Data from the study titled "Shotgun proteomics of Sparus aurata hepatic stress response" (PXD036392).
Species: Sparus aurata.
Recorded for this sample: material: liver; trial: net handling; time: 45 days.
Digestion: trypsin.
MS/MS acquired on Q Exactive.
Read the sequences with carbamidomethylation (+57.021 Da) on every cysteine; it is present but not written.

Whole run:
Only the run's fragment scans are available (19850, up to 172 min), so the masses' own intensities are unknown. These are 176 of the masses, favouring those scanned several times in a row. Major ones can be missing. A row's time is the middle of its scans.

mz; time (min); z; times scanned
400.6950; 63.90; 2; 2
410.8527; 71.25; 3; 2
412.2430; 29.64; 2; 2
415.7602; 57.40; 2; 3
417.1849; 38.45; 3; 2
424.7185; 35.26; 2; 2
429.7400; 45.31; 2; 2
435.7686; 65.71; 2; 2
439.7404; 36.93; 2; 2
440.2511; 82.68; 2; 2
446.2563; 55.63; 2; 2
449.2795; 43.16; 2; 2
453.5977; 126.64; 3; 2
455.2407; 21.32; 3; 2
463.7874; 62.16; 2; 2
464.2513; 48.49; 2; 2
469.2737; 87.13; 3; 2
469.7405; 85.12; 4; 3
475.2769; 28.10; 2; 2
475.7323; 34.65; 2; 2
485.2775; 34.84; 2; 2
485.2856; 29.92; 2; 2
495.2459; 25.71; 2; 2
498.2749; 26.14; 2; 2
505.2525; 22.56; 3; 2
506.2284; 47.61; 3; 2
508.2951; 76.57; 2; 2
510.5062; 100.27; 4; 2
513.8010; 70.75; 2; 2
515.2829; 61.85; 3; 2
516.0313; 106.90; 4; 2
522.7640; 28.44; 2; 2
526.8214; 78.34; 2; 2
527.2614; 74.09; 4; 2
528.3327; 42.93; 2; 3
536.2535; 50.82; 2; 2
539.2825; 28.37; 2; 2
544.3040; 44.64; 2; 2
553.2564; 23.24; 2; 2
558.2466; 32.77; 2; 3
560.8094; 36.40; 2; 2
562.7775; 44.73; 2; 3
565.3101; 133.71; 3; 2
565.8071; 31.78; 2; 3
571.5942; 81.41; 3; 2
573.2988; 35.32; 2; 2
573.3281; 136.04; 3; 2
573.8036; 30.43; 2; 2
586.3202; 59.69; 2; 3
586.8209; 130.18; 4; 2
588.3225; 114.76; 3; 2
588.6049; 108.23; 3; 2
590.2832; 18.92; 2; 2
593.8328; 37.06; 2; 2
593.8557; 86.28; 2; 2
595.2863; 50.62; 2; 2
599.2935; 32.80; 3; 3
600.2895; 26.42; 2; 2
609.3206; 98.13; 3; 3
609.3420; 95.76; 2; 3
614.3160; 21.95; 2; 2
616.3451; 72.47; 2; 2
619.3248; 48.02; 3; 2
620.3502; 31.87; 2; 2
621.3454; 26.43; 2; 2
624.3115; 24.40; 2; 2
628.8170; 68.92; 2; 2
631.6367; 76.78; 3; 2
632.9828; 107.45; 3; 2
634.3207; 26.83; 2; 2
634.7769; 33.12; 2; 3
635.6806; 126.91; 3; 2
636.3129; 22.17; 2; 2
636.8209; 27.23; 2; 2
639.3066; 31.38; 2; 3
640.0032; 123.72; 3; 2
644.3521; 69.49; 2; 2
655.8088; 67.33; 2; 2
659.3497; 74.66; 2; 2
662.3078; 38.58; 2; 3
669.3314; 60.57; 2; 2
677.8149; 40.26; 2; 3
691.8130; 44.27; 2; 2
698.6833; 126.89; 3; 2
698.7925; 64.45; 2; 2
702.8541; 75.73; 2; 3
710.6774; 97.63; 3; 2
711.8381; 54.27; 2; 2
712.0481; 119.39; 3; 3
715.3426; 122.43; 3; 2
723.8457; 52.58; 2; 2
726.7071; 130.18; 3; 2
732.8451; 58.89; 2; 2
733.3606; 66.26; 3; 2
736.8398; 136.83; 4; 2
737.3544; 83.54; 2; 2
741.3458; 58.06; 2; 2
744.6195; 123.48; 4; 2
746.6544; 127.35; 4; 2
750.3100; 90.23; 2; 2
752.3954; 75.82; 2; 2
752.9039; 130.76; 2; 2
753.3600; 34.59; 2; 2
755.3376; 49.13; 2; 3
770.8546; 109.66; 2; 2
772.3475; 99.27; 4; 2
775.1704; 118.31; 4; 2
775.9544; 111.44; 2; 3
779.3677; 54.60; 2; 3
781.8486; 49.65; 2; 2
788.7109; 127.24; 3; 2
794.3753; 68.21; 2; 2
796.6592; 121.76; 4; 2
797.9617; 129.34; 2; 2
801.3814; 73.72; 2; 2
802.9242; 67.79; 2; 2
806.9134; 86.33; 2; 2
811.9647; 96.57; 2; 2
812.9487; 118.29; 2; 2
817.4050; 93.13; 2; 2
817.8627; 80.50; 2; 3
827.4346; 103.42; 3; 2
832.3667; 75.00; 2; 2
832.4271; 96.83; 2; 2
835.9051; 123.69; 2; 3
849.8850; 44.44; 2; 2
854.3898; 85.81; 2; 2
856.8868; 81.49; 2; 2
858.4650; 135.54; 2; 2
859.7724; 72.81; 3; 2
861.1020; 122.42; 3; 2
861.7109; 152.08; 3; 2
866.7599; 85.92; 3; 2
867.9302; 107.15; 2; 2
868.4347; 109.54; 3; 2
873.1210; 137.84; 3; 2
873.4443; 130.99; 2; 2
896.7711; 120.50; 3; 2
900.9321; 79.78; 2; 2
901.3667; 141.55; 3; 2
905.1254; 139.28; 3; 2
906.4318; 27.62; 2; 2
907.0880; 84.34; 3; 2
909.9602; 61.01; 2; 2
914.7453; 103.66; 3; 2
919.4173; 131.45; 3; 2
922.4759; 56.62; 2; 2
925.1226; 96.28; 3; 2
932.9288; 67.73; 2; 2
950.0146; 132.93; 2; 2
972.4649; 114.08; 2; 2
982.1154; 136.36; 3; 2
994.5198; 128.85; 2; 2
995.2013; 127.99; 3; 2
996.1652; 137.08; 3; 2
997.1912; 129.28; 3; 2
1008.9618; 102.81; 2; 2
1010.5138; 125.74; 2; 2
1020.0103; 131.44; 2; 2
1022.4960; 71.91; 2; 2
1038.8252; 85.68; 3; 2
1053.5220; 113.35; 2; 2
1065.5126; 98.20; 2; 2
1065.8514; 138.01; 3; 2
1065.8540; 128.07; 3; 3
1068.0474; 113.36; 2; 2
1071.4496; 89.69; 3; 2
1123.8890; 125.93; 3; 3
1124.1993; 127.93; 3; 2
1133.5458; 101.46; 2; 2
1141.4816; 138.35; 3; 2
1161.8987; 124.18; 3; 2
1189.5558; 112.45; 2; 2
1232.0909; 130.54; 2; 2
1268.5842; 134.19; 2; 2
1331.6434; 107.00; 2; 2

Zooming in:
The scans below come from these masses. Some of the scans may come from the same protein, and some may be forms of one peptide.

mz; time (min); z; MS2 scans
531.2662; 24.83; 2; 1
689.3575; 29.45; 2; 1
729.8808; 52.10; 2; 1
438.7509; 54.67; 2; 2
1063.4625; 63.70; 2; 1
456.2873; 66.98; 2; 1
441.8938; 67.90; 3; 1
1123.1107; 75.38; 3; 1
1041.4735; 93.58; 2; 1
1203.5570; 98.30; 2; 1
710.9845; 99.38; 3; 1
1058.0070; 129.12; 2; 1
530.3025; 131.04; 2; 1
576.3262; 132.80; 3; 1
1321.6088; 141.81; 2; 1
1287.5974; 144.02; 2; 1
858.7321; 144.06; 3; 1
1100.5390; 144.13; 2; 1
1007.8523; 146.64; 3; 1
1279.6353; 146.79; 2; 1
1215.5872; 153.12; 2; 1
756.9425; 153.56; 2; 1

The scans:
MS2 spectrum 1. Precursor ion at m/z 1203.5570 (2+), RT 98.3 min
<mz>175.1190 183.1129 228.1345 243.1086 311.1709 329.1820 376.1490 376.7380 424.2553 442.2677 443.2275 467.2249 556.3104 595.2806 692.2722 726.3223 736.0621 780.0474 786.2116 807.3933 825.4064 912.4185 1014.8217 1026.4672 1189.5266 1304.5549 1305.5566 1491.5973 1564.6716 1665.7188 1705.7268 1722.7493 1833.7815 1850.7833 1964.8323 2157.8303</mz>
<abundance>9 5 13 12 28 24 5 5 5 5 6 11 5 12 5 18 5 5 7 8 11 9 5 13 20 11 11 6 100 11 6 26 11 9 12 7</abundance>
Likeliest peptide: INTLNQGTPYDYNSVMQYER (0.99)
Protein: Metalloendopeptidase (LOC115580127, A0A671UHR6)
Ion assignments: 175.1190 y1, 228.1345 b2, 243.1086 int. NQ, 311.1709 b3-H2O, 329.1820 b3, 376.1490 int. PYD, 424.2553 b4-H2O, 442.2677 b4, 443.2275 int. NTLN, 467.2249 y3, 556.3104 b5, 595.2806 y4, 726.3223 y5, 912.4185 y7, 1026.4672 y8, 1189.5266 y9, 1304.5549 y10, 1305.5566 y10 13C, 1564.6716 y12, 1665.7188 y13, 1705.7268 y14-NH3, 1722.7493 y14, 1833.7815 y15-NH3, 1850.7833 y15, 1964.8323 y16

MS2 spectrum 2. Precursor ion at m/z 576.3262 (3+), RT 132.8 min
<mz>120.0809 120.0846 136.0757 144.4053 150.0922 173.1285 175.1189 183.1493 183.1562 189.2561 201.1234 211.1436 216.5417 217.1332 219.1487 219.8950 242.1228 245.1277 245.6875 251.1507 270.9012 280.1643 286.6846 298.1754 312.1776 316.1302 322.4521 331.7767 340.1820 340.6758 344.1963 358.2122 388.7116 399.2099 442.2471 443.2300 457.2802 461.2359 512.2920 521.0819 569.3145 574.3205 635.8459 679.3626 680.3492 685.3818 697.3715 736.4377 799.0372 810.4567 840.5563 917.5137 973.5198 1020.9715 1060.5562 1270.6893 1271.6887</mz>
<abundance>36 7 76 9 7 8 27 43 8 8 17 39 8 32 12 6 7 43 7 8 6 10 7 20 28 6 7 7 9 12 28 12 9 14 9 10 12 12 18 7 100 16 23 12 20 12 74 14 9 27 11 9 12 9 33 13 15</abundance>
Likeliest peptide: LPFVPLSYIQGLSHR (0.99)
Protein: Calcium load-activated calcium channel (TMCO1, A0A671UXZ5)
Ion assignments: 120.0809 imm(F), 136.0757 imm(Y), 173.1285 int. LS-CO, 175.1189 y1, 183.1493 a2, 201.1234 int. LS, 211.1436 b2, 217.1332 int. PF-CO, 245.1277 int. PF, 280.1643 int. PLS-H2O, 298.1754 int. PLS, 312.1776 y2, 340.1820 y6-H2O++, 340.6758 y6-NH3++, 344.1963 int. PFV, 358.2122 b3, 399.2099 y3, 457.2802 b4, 461.2359 int. PLSY, 512.2920 y4, 569.3145 y5, 574.3205 int. PLSYI, 635.8459 y11++, 679.3626 y6-H2O, 680.3492 y6-NH3, 685.3818 y12++, 697.3715 y6, 736.4377 b7-H2O, 810.4567 y7, 917.5137 b8, 973.5198 y8, 1060.5562 y9, 1270.6893 y11, 1271.6887 y11 13C

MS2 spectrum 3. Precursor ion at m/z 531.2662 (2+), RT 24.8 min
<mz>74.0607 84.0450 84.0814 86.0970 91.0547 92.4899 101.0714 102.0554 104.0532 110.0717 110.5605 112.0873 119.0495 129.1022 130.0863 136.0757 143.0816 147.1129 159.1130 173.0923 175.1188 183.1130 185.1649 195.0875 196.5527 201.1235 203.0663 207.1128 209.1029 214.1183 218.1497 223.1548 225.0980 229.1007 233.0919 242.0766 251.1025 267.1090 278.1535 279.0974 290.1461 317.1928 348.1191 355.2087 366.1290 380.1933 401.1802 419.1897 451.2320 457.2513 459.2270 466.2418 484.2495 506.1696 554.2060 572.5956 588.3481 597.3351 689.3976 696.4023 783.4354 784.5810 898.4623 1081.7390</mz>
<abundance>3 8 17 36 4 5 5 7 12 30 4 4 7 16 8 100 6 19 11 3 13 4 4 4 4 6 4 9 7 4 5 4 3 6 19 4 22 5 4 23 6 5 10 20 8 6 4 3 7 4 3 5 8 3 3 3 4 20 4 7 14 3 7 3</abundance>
Likeliest peptide: YDSVLEHAK (0.99)
Protein: Selenoprotein J (selenoj, A0A671Y2R8)
Ion assignments: 84.0450 imm(E-H2O), 84.0814 imm(K-NH3), 86.0970 imm(L/I), 102.0554 imm(E), 110.0717 imm(H), 129.1022 y1-H2O, 130.0863 y1-NH3, 136.0757 imm(Y), 147.1129 y1, 201.1235 y2-NH3, 203.0663 int. DS, 209.1029 int. HA, 218.1497 y2, 251.1025 a2, 267.1090 int. EH, 279.0974 b2, 348.1191 b3-H2O, 355.2087 y3, 366.1290 b3, 380.1933 int. LEH, 451.2320 int. LEHA, 466.2418 y4-H2O, 484.2495 y4, 597.3351 y5, 696.4023 y6, 783.4354 y7, 898.4623 y8

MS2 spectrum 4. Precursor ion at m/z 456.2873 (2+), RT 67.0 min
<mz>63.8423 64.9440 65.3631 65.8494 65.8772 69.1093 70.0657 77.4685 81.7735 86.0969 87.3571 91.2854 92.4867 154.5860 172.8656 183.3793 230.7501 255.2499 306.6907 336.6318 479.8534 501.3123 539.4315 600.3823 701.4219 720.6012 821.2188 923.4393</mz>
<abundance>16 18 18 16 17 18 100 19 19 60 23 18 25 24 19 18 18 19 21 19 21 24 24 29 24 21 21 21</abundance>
Likeliest peptide: LPTVLNVR (0.90)
Protein: UDP glucuronosyltransferase 5 family, polypeptide D1 (LOC115593622, A0A671WMS2)
Ion assignments: 70.0657 imm(P), 86.0969 imm(L/I), 501.3123 y4, 600.3823 y5, 701.4219 y6

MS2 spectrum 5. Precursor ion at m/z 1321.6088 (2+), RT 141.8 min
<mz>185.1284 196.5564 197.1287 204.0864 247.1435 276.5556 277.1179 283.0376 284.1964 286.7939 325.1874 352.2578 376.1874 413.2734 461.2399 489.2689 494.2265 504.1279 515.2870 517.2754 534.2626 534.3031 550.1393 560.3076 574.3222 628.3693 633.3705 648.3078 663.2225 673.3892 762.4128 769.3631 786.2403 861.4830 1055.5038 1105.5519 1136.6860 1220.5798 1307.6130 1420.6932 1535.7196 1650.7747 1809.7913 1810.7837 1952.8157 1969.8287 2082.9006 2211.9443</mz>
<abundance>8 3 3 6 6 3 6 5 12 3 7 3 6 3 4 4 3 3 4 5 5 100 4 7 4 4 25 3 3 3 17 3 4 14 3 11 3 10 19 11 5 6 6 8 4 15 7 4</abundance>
Likeliest peptide: ALVFELCCNDLSDEDVEVPYVR (0.99)
Protein: E1 ubiquitin-activating enzyme (uba1, A0A671UQN0)
Ion assignments: 185.1284 b2, 197.1287 int. VP, 247.1435 int. VF, 277.1179 int. FE, 284.1964 b3, 376.1874 int. VFE, 489.2689 int. LVFE, 517.2754 y4-NH3, 534.3031 y4, 550.1393 int. CCND, 560.3076 b5, 633.3705 y5, 673.3892 b6, 762.4128 y6, 861.4830 y7, 1105.5519 y9, 1220.5798 y10, 1307.6130 y11, 1420.6932 y12, 1535.7196 y13, 1809.7913 y15, 1810.7837 y15 13C, 1969.8287 y16, 2082.9006 y17, 2211.9443 y18

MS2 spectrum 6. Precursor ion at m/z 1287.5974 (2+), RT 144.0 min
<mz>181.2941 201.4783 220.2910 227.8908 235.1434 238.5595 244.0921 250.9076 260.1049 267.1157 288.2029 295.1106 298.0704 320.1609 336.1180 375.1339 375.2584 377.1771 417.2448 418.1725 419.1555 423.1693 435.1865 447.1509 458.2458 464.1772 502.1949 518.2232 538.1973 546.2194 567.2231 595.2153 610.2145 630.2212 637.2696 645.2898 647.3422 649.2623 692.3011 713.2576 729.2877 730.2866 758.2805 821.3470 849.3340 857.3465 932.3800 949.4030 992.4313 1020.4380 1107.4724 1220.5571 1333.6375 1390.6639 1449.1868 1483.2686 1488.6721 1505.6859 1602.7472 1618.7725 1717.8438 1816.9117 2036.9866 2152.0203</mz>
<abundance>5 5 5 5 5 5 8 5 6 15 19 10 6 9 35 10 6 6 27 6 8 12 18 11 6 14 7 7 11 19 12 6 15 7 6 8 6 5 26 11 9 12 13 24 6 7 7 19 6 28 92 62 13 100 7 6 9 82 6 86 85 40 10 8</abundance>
Likeliest peptide: YMQDGYVVLDGLLSAQECDELR (0.99)
Protein: Phytanoyl-CoA dioxygenase domain-containing protein 1 (PHYHD1, A0A671W6S3)
Ion assignments: 244.0921 int. QD, 260.1049 int. MQ, 267.1157 a2, 288.2029 y2, 295.1106 b2, 320.1609 int. GYV, 336.1180 int. DGY, 375.1339 int. MQD, 417.2448 y3, 423.1693 b3, 435.1865 int. DGYV, 464.1772 int. QDGY, 538.1973 b4, 567.2231 a5, 595.2153 b5, 692.3011 y5, 730.2866 a6, 758.2805 b6, 821.3470 y6, 857.3465 b7, 932.3800 y7-NH3, 949.4030 y7, 1020.4380 y8, 1107.4724 y9, 1220.5571 y10, 1333.6375 y11, 1390.6639 y12, 1488.6721 y13-NH3, 1505.6859 y13, 1618.7725 y14, 1717.8438 y15, 1816.9117 y16, 2036.9866 y18, 2152.0203 y19

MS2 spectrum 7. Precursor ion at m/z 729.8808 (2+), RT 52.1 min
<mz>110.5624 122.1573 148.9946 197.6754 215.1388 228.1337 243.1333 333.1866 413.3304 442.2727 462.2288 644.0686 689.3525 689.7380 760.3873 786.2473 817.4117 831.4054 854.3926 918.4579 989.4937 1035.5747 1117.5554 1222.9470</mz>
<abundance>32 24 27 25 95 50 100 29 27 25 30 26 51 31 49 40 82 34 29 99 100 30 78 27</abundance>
Likeliest peptide: ELVQATGANLESAR (0.99)
Protein: Inter-alpha-trypsin inhibitor heavy chain 3b, tandem duplicate 2 (itih3b.2, A0A671YDN4)
Ion assignments: 215.1388 a2, 228.1337 int. VQ, 243.1333 b2, 333.1866 y3, 462.2288 y4, 689.3525 y6, 760.3873 y7, 817.4117 y8, 918.4579 y9, 989.4937 y10, 1117.5554 y11

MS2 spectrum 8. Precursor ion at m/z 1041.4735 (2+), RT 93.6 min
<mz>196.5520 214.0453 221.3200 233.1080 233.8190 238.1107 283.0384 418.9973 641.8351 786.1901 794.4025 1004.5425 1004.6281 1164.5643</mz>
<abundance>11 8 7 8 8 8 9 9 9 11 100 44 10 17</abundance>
Likeliest peptide: GWGTNCELCPLPGTTQYK (0.60)
Protein: Fibrillin-1 (FBN1, A0A671W6E2), if the peptide is right
Ion assignments: 794.4025 y7, 1004.5425 y9, 1164.5643 y10

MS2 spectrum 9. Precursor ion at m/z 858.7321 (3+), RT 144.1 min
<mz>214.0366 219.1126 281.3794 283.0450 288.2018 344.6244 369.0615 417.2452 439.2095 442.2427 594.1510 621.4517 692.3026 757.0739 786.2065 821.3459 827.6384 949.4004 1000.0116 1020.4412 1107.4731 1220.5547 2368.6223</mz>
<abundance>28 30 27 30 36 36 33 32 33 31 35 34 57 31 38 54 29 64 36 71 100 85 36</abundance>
Same neutral mass as scan 6, at another charge and at about the same time. The peaks in common include scan 6's y2, y3, y5, y6, y7, y8, y9 and y10.
Likeliest peptide: YMQDGYVVLDGLLSAQECDELR (0.90)
Protein: Phytanoyl-CoA dioxygenase domain-containing protein 1 (PHYHD1, A0A671W6S3)
Ion assignments: 288.2018 y2, 417.2452 y3, 692.3026 y5, 821.3459 y6, 949.4004 y7, 1020.4412 y8, 1107.4731 y9, 1220.5547 y10

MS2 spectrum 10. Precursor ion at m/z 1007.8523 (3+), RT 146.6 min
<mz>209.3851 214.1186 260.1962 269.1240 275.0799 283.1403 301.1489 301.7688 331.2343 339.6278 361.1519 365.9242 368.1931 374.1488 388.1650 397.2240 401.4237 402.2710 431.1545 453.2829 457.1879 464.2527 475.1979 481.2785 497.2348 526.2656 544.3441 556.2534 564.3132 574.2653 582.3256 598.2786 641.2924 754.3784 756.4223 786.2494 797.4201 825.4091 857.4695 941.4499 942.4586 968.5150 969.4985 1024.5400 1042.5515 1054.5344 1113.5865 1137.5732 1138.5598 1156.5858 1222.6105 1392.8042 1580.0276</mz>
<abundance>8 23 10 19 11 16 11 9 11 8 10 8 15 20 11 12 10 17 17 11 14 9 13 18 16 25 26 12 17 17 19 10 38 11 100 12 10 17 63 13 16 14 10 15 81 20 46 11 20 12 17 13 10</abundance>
Likeliest peptide: VNCLSPGNVLTPLWEDLAGQTPDAAAAIK (0.90)
Protein: 17-beta-hydroxysteroid dehydrogenase 14 (HSD17B14, A0A671X6V8)
Ion assignments: 214.1186 b2, 260.1962 y2, 269.1240 int. PGN, 275.0799 int. NC, 331.2343 y3, 361.1519 int. CLS, 368.1931 int. PGNV, 374.1488 b3, 388.1650 int. NCL, 397.2240 int. PLW, 402.2710 y4, 431.1545 int. WED, 475.1979 int. NCLS, 481.2785 int. PGNVL, 497.2348 int. PDAAAA, 526.2656 int. PLWE, 544.3441 y6, 556.2534 b5-H2O, 574.2653 b5, 582.3256 int. PGNVLT, 641.2924 int. PLWED, 754.3784 int. PLWEDL, 756.4223 y8, 857.4695 y9, 941.4499 b9, 942.4586 b9 13C, 1024.5400 y11-H2O, 1042.5515 y11, 1054.5344 b10, 1113.5865 y12, 1137.5732 b11-H2O, 1138.5598 b11-NH3

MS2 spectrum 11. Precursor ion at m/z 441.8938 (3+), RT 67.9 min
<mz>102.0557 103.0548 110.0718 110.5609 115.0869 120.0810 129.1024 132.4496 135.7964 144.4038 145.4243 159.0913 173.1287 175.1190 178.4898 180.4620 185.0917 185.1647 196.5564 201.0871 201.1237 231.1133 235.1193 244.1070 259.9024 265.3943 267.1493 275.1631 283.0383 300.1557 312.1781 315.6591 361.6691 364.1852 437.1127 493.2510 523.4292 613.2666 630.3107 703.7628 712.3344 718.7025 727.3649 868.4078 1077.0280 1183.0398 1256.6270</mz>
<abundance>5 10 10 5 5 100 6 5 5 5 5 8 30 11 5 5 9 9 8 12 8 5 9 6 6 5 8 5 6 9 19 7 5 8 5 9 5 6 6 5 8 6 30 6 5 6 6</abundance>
Likeliest peptide: QYIHQGREHR (0.60) or FFTTVPHNFGR selected as M+1 (0.20)
More than one peptide fits the precursor and some of the fragments.
Protein: Retrotransposon gag domain-containing protein (A0A671TQZ6), if the peptide is right
Ion assignments (top candidate): 102.0557 imm(E), 110.0718 imm(H), 175.1190 y1, 312.1781 y2, 364.1852 b6++, 727.3649 b6

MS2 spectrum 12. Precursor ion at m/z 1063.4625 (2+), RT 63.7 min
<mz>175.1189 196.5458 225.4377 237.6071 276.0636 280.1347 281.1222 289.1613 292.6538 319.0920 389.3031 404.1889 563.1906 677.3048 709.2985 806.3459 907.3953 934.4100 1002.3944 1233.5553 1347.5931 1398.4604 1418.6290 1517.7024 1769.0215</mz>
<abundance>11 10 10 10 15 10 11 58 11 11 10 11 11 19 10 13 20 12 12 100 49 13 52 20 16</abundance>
Likeliest peptide: CDQGFVANPTQTECIDNR selected as M+1 (0.99)
Protein: Fibrillin-1 (FBN1, A0A671W6E2)
Ion assignments: 175.1189 y1, 276.0636 b2, 289.1613 y2, 404.1889 y3, 677.3048 y5, 806.3459 y6, 907.3953 y7, 1233.5553 y10, 1347.5931 y11, 1418.6290 y12, 1517.7024 y13

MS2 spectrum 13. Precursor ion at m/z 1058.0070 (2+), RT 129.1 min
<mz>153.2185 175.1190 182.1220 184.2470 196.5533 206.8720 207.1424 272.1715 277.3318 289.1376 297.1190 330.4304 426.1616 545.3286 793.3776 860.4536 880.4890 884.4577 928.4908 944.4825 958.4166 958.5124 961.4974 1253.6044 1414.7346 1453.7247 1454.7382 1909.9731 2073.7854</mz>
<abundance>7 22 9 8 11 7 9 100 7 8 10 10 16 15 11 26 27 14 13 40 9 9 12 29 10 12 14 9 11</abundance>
Likeliest peptide: unassigned

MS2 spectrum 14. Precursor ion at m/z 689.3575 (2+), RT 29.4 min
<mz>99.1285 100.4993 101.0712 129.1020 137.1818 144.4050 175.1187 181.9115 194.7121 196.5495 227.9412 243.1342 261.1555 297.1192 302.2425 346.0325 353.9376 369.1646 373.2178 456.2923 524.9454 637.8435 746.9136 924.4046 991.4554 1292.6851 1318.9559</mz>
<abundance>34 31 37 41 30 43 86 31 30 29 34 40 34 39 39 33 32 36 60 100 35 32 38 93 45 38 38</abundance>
Likeliest peptide: unassigned

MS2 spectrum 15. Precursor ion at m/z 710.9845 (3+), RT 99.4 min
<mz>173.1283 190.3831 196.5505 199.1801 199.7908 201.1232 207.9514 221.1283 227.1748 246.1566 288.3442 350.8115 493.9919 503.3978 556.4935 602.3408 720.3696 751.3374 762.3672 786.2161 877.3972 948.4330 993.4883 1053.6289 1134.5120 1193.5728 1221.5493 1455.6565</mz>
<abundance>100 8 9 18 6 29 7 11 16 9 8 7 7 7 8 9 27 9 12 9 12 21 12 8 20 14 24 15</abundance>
Likeliest peptide: SIVTDCPHSWADCVAWAR (0.99)
Protein: E1 ubiquitin-activating enzyme (uba1, A0A671UQN0)
Ion assignments: 173.1283 a2, 201.1232 b2, 246.1566 y2, 602.3408 y5, 762.3672 y6, 877.3972 y7, 948.4330 y8, 1134.5120 y9, 1221.5493 y10, 1455.6565 y12

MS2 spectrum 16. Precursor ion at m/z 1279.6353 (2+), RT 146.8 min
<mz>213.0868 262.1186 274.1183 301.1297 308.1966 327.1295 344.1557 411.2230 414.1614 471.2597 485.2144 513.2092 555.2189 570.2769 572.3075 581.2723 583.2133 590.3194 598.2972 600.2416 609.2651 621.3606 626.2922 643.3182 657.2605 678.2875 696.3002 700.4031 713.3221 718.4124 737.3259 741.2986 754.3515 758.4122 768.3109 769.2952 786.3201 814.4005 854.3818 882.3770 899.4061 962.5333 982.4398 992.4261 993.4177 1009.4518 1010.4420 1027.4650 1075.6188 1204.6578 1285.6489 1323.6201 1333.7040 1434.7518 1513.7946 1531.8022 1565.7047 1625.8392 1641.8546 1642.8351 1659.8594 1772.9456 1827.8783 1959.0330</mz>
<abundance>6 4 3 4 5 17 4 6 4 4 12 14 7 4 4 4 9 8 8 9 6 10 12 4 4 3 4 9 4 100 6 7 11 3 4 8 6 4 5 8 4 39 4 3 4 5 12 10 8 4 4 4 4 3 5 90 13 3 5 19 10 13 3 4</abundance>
Likeliest peptide: WSPDNWLQPTEELPFPPLYTK (0.99)
Protein: Phytanoyl-CoA dioxygenase domain-containing protein 1 (PHYHD1, A0A671W6S3)
Ion assignments: 213.0868 int. PD, 274.1183 b2, 301.1297 int. NW, 308.1966 int. PPL, 327.1295 int. PDN, 411.2230 y3, 414.1614 int. SPDN, 471.2597 int. PPLY, 513.2092 int. PDNW, 570.2769 int. PTEEL, 572.3075 int. PPLYT, 583.2133 b5-NH3, 600.2416 b5, 621.3606 y5, 626.2922 int. PDNWL, 700.4031 y6-H2O, 718.4124 y6, 754.3515 int. PDNWLQ, 768.3109 b6-H2O, 769.2952 b6-NH3, 786.3201 b6, 882.3770 b7-NH3, 899.4061 b7, 962.5333 y8, 1009.4518 b8-H2O, 1010.4420 b8-NH3, 1027.4650 b8, 1075.6188 y9, 1204.6578 y10, 1333.7040 y11, 1434.7518 y12, 1513.7946 y13-H2O, 1531.8022 y13, 1641.8546 y14-H2O, 1642.8351 y14-NH3, 1659.8594 y14, 1772.9456 y15, 1959.0330 y16

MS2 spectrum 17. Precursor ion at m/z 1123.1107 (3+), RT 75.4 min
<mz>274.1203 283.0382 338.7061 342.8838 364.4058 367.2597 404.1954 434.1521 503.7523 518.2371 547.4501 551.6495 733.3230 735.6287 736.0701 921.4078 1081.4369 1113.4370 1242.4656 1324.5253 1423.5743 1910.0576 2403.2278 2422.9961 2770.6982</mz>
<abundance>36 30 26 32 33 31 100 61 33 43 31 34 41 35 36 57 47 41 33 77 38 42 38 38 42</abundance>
Likeliest peptide: CLCPTGFNYEQGGGGCADVNECSTSQNPCK (0.90)
Protein: Fibrillin-1 (FBN1, A0A671W6E2)
Ion assignments: 274.1203 b2, 404.1954 y3, 434.1521 b3, 518.2371 y4, 733.3230 y6, 921.4078 y8, 1081.4369 y9, 1113.4370 b9, 1324.5253 y11, 1423.5743 y12

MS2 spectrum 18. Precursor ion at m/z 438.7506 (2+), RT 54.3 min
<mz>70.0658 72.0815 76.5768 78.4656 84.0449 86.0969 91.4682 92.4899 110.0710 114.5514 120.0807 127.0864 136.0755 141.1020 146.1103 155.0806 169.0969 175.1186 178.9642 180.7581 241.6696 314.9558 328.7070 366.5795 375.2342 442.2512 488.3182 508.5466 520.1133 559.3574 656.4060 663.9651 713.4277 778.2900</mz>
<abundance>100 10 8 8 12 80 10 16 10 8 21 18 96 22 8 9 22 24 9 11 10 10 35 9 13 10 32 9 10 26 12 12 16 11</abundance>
Likeliest peptide: YGPALSIR (0.99)
Protein: Polyadenylate-binding protein (pabpc1a, A0A671V875)
Ion assignments: 70.0658 imm(P), 86.0969 imm(L/I), 127.0864 int. GP-CO, 136.0755 imm(Y), 141.1020 int. PA-CO, 155.0806 int. GP, 169.0969 int. PA, 175.1186 y1, 328.7070 y6++, 375.2342 y3, 488.3182 y4, 559.3574 y5, 656.4060 y6, 713.4277 y7

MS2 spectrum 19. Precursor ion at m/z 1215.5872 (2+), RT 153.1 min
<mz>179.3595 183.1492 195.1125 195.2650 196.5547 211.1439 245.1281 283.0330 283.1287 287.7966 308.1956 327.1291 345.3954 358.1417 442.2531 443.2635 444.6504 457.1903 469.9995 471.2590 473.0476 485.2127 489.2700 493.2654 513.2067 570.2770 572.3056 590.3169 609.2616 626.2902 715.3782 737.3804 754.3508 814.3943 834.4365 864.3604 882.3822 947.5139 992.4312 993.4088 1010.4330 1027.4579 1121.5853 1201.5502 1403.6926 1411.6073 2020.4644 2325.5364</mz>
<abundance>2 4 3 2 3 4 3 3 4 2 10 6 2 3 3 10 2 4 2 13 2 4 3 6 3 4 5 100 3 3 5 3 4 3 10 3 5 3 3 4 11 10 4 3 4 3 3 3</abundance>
Against scan 16, the neutral mass is about 128.10 Da lighter. Recurring here: that scan's b8. Moved by the same mass: that scan's y3 to 283.1287 (y2 here), y5 to 493.2654 (y4 here), y6 to 590.3169 (y5 here), y8 to 834.4365 (y7 here), y9 to 947.5139 (y8 here).
Likeliest peptide: WSPDNWLQPTEELPFPPLYT (0.90)
Protein: Phytanoyl-CoA dioxygenase domain-containing protein 1 (PHYHD1, A0A671W6S3)
Ion assignments: 183.1492 int. LP-CO, 195.1125 int. PP, 211.1439 int. LP, 245.1281 int. PF, 283.1287 y2, 308.1956 int. PPL, 327.1291 int. PDN, 457.1903 int. PTEE, 471.2590 int. PPLY, 493.2654 y4, 513.2067 int. PDNW, 570.2770 int. PTEEL, 572.3056 y5-H2O, 590.3169 y5, 626.2902 int. PDNWL, 715.3782 int. PFPPLY, 737.3804 y6, 754.3508 int. PDNWLQ, 834.4365 y7, 882.3822 b7-NH3, 947.5139 y8, 1010.4330 b8-NH3, 1027.4579 b8, 1403.6926 y12

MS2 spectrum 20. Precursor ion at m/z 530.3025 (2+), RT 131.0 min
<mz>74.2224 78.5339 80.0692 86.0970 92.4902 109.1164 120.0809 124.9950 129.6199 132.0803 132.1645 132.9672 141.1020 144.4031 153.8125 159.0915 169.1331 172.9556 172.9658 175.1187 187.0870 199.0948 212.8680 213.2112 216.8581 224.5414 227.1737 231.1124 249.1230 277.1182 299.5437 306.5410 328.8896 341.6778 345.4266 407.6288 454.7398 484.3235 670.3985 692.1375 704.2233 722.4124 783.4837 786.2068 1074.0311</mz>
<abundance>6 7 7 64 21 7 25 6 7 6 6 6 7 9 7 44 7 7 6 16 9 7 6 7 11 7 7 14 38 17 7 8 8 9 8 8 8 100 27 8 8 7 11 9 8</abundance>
Likeliest peptide: EFLWPVLR (0.98)
Protein: Inter-alpha-trypsin inhibitor heavy chain 3b, tandem duplicate 2 (itih3b.2, A0A671YDN4)
Ion assignments: 86.0970 imm(L/I), 120.0809 imm(F), 159.0915 imm(W), 175.1187 y1, 249.1230 a2, 277.1182 b2, 484.3235 y4, 670.3985 y5, 783.4837 y6

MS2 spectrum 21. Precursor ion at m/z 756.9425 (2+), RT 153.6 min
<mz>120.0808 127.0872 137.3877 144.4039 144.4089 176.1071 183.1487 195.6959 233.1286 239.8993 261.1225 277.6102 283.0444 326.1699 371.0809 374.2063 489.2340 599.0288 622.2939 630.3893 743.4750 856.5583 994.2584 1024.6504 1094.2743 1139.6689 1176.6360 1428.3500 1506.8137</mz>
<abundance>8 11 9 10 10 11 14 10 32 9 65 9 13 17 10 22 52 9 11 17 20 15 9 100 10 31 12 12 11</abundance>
Likeliest peptide: GVNFAPALIRLWR (0.90)
Protein: NACHT domain-containing protein (A0A671UIR5)
Ion assignments: 120.0808 imm(F), 630.3893 y4, 743.4750 y5, 856.5583 y6, 1024.6504 y8

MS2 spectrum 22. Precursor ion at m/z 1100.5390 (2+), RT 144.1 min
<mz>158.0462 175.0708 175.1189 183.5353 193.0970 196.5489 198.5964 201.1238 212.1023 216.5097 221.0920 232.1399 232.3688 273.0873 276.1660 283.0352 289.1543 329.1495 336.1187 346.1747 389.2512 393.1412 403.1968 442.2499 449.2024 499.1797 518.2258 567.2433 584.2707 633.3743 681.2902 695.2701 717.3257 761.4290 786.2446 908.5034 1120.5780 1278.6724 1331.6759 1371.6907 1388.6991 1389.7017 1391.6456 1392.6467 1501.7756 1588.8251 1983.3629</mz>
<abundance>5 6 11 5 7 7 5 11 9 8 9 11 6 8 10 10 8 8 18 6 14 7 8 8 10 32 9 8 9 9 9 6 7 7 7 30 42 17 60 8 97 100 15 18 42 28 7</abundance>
Likeliest peptide: YGYDLSLGPNPDFQMLLTR (0.98)
Protein: Pyridoxal phosphate homeostasis protein (PLPBP, A0A671TTM1)
Ion assignments: 175.1189 y1, 193.0970 a2, 201.1238 int. LS, 212.1023 int. PN, 221.0920 b2, 276.1660 y2, 336.1187 int. GYD, 389.2512 y3, 449.2024 int. GYDL, 499.1797 b4, 633.3743 y5, 681.2902 b6-H2O, 761.4290 y6, 908.5034 y7, 1120.5780 y9, 1331.6759 y11, 1388.6991 y12, 1389.7017 y12 13C, 1501.7756 y13, 1588.8251 y14

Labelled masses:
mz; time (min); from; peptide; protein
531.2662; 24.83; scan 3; YDSVLEHAK; selenoj
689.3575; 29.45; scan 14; not assigned; -
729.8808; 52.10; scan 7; ELVQATGANLESAR; itih3b.2
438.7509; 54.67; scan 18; YGPALSIR; pabpc1a
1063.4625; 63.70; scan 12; CDQGFVANPTQTECIDNR selected as M+1; FBN1
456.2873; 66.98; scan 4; LPTVLNVR; UDP glucuronosyltransferase 5 family, polypeptide D1 (A0A671WMS2)
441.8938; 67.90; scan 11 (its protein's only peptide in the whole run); QYIHQGREHR (uncertain); Retrotransposon gag domain-containing protein (A0A671TQZ6), if the peptide is right (rests on one peptide)
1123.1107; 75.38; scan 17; CLCPTGFNYEQGGGGCADVNECSTSQNPCK; FBN1
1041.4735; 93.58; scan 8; GWGTNCELCPLPGTTQYK (uncertain); FBN1, if the peptide is right
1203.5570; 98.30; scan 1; INTLNQGTPYDYNSVMQYER; Metalloendopeptidase (A0A671UHR6)
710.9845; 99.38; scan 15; SIVTDCPHSWADCVAWAR; uba1
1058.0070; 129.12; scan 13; not assigned; -
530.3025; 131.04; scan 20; EFLWPVLR; itih3b.2
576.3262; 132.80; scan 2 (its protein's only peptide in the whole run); LPFVPLSYIQGLSHR; TMCO1 (rests on one peptide)
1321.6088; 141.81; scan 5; ALVFELCCNDLSDEDVEVPYVR; uba1
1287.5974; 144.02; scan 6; YMQDGYVVLDGLLSAQECDELR; PHYHD1
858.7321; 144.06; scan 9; YMQDGYVVLDGLLSAQECDELR; PHYHD1
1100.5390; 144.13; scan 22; YGYDLSLGPNPDFQMLLTR; PLPBP
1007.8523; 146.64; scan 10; VNCLSPGNVLTPLWEDLAGQTPDAAAAIK; HSD17B14
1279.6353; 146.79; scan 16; WSPDNWLQPTEELPFPPLYTK; PHYHD1
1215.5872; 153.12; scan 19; WSPDNWLQPTEELPFPPLYT; PHYHD1
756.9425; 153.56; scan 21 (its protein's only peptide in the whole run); GVNFAPALIRLWR; NACHT domain-containing protein (A0A671UIR5) (rests on one peptide)

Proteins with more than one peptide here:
- Scans 5 and 15: 2 peptides of E1 ubiquitin-activating enzyme (uba1, A0A671UQN0). These scans cover residues 727-744 and 1065-1086 of its 1090 residues.
- Scans 6, 9, 16 and 19: 3 peptides of Phytanoyl-CoA dioxygenase domain-containing protein 1 (PHYHD1, A0A671W6S3). These scans cover residues 26-47 and 282-302 of its 302 residues.
- Scans 7 and 20: 2 peptides of Inter-alpha-trypsin inhibitor heavy chain 3b, tandem duplicate 2 (itih3b.2, A0A671YDN4). These scans cover residues 319-332 and 841-848 of its 926 residues.
- Scans 12 and 17: 2 peptides of Fibrillin-1 (FBN1, A0A671W6E2). These scans cover residues 2196-2213 and 2509-2538 of its 2740 residues. Scan 8 may belong here too.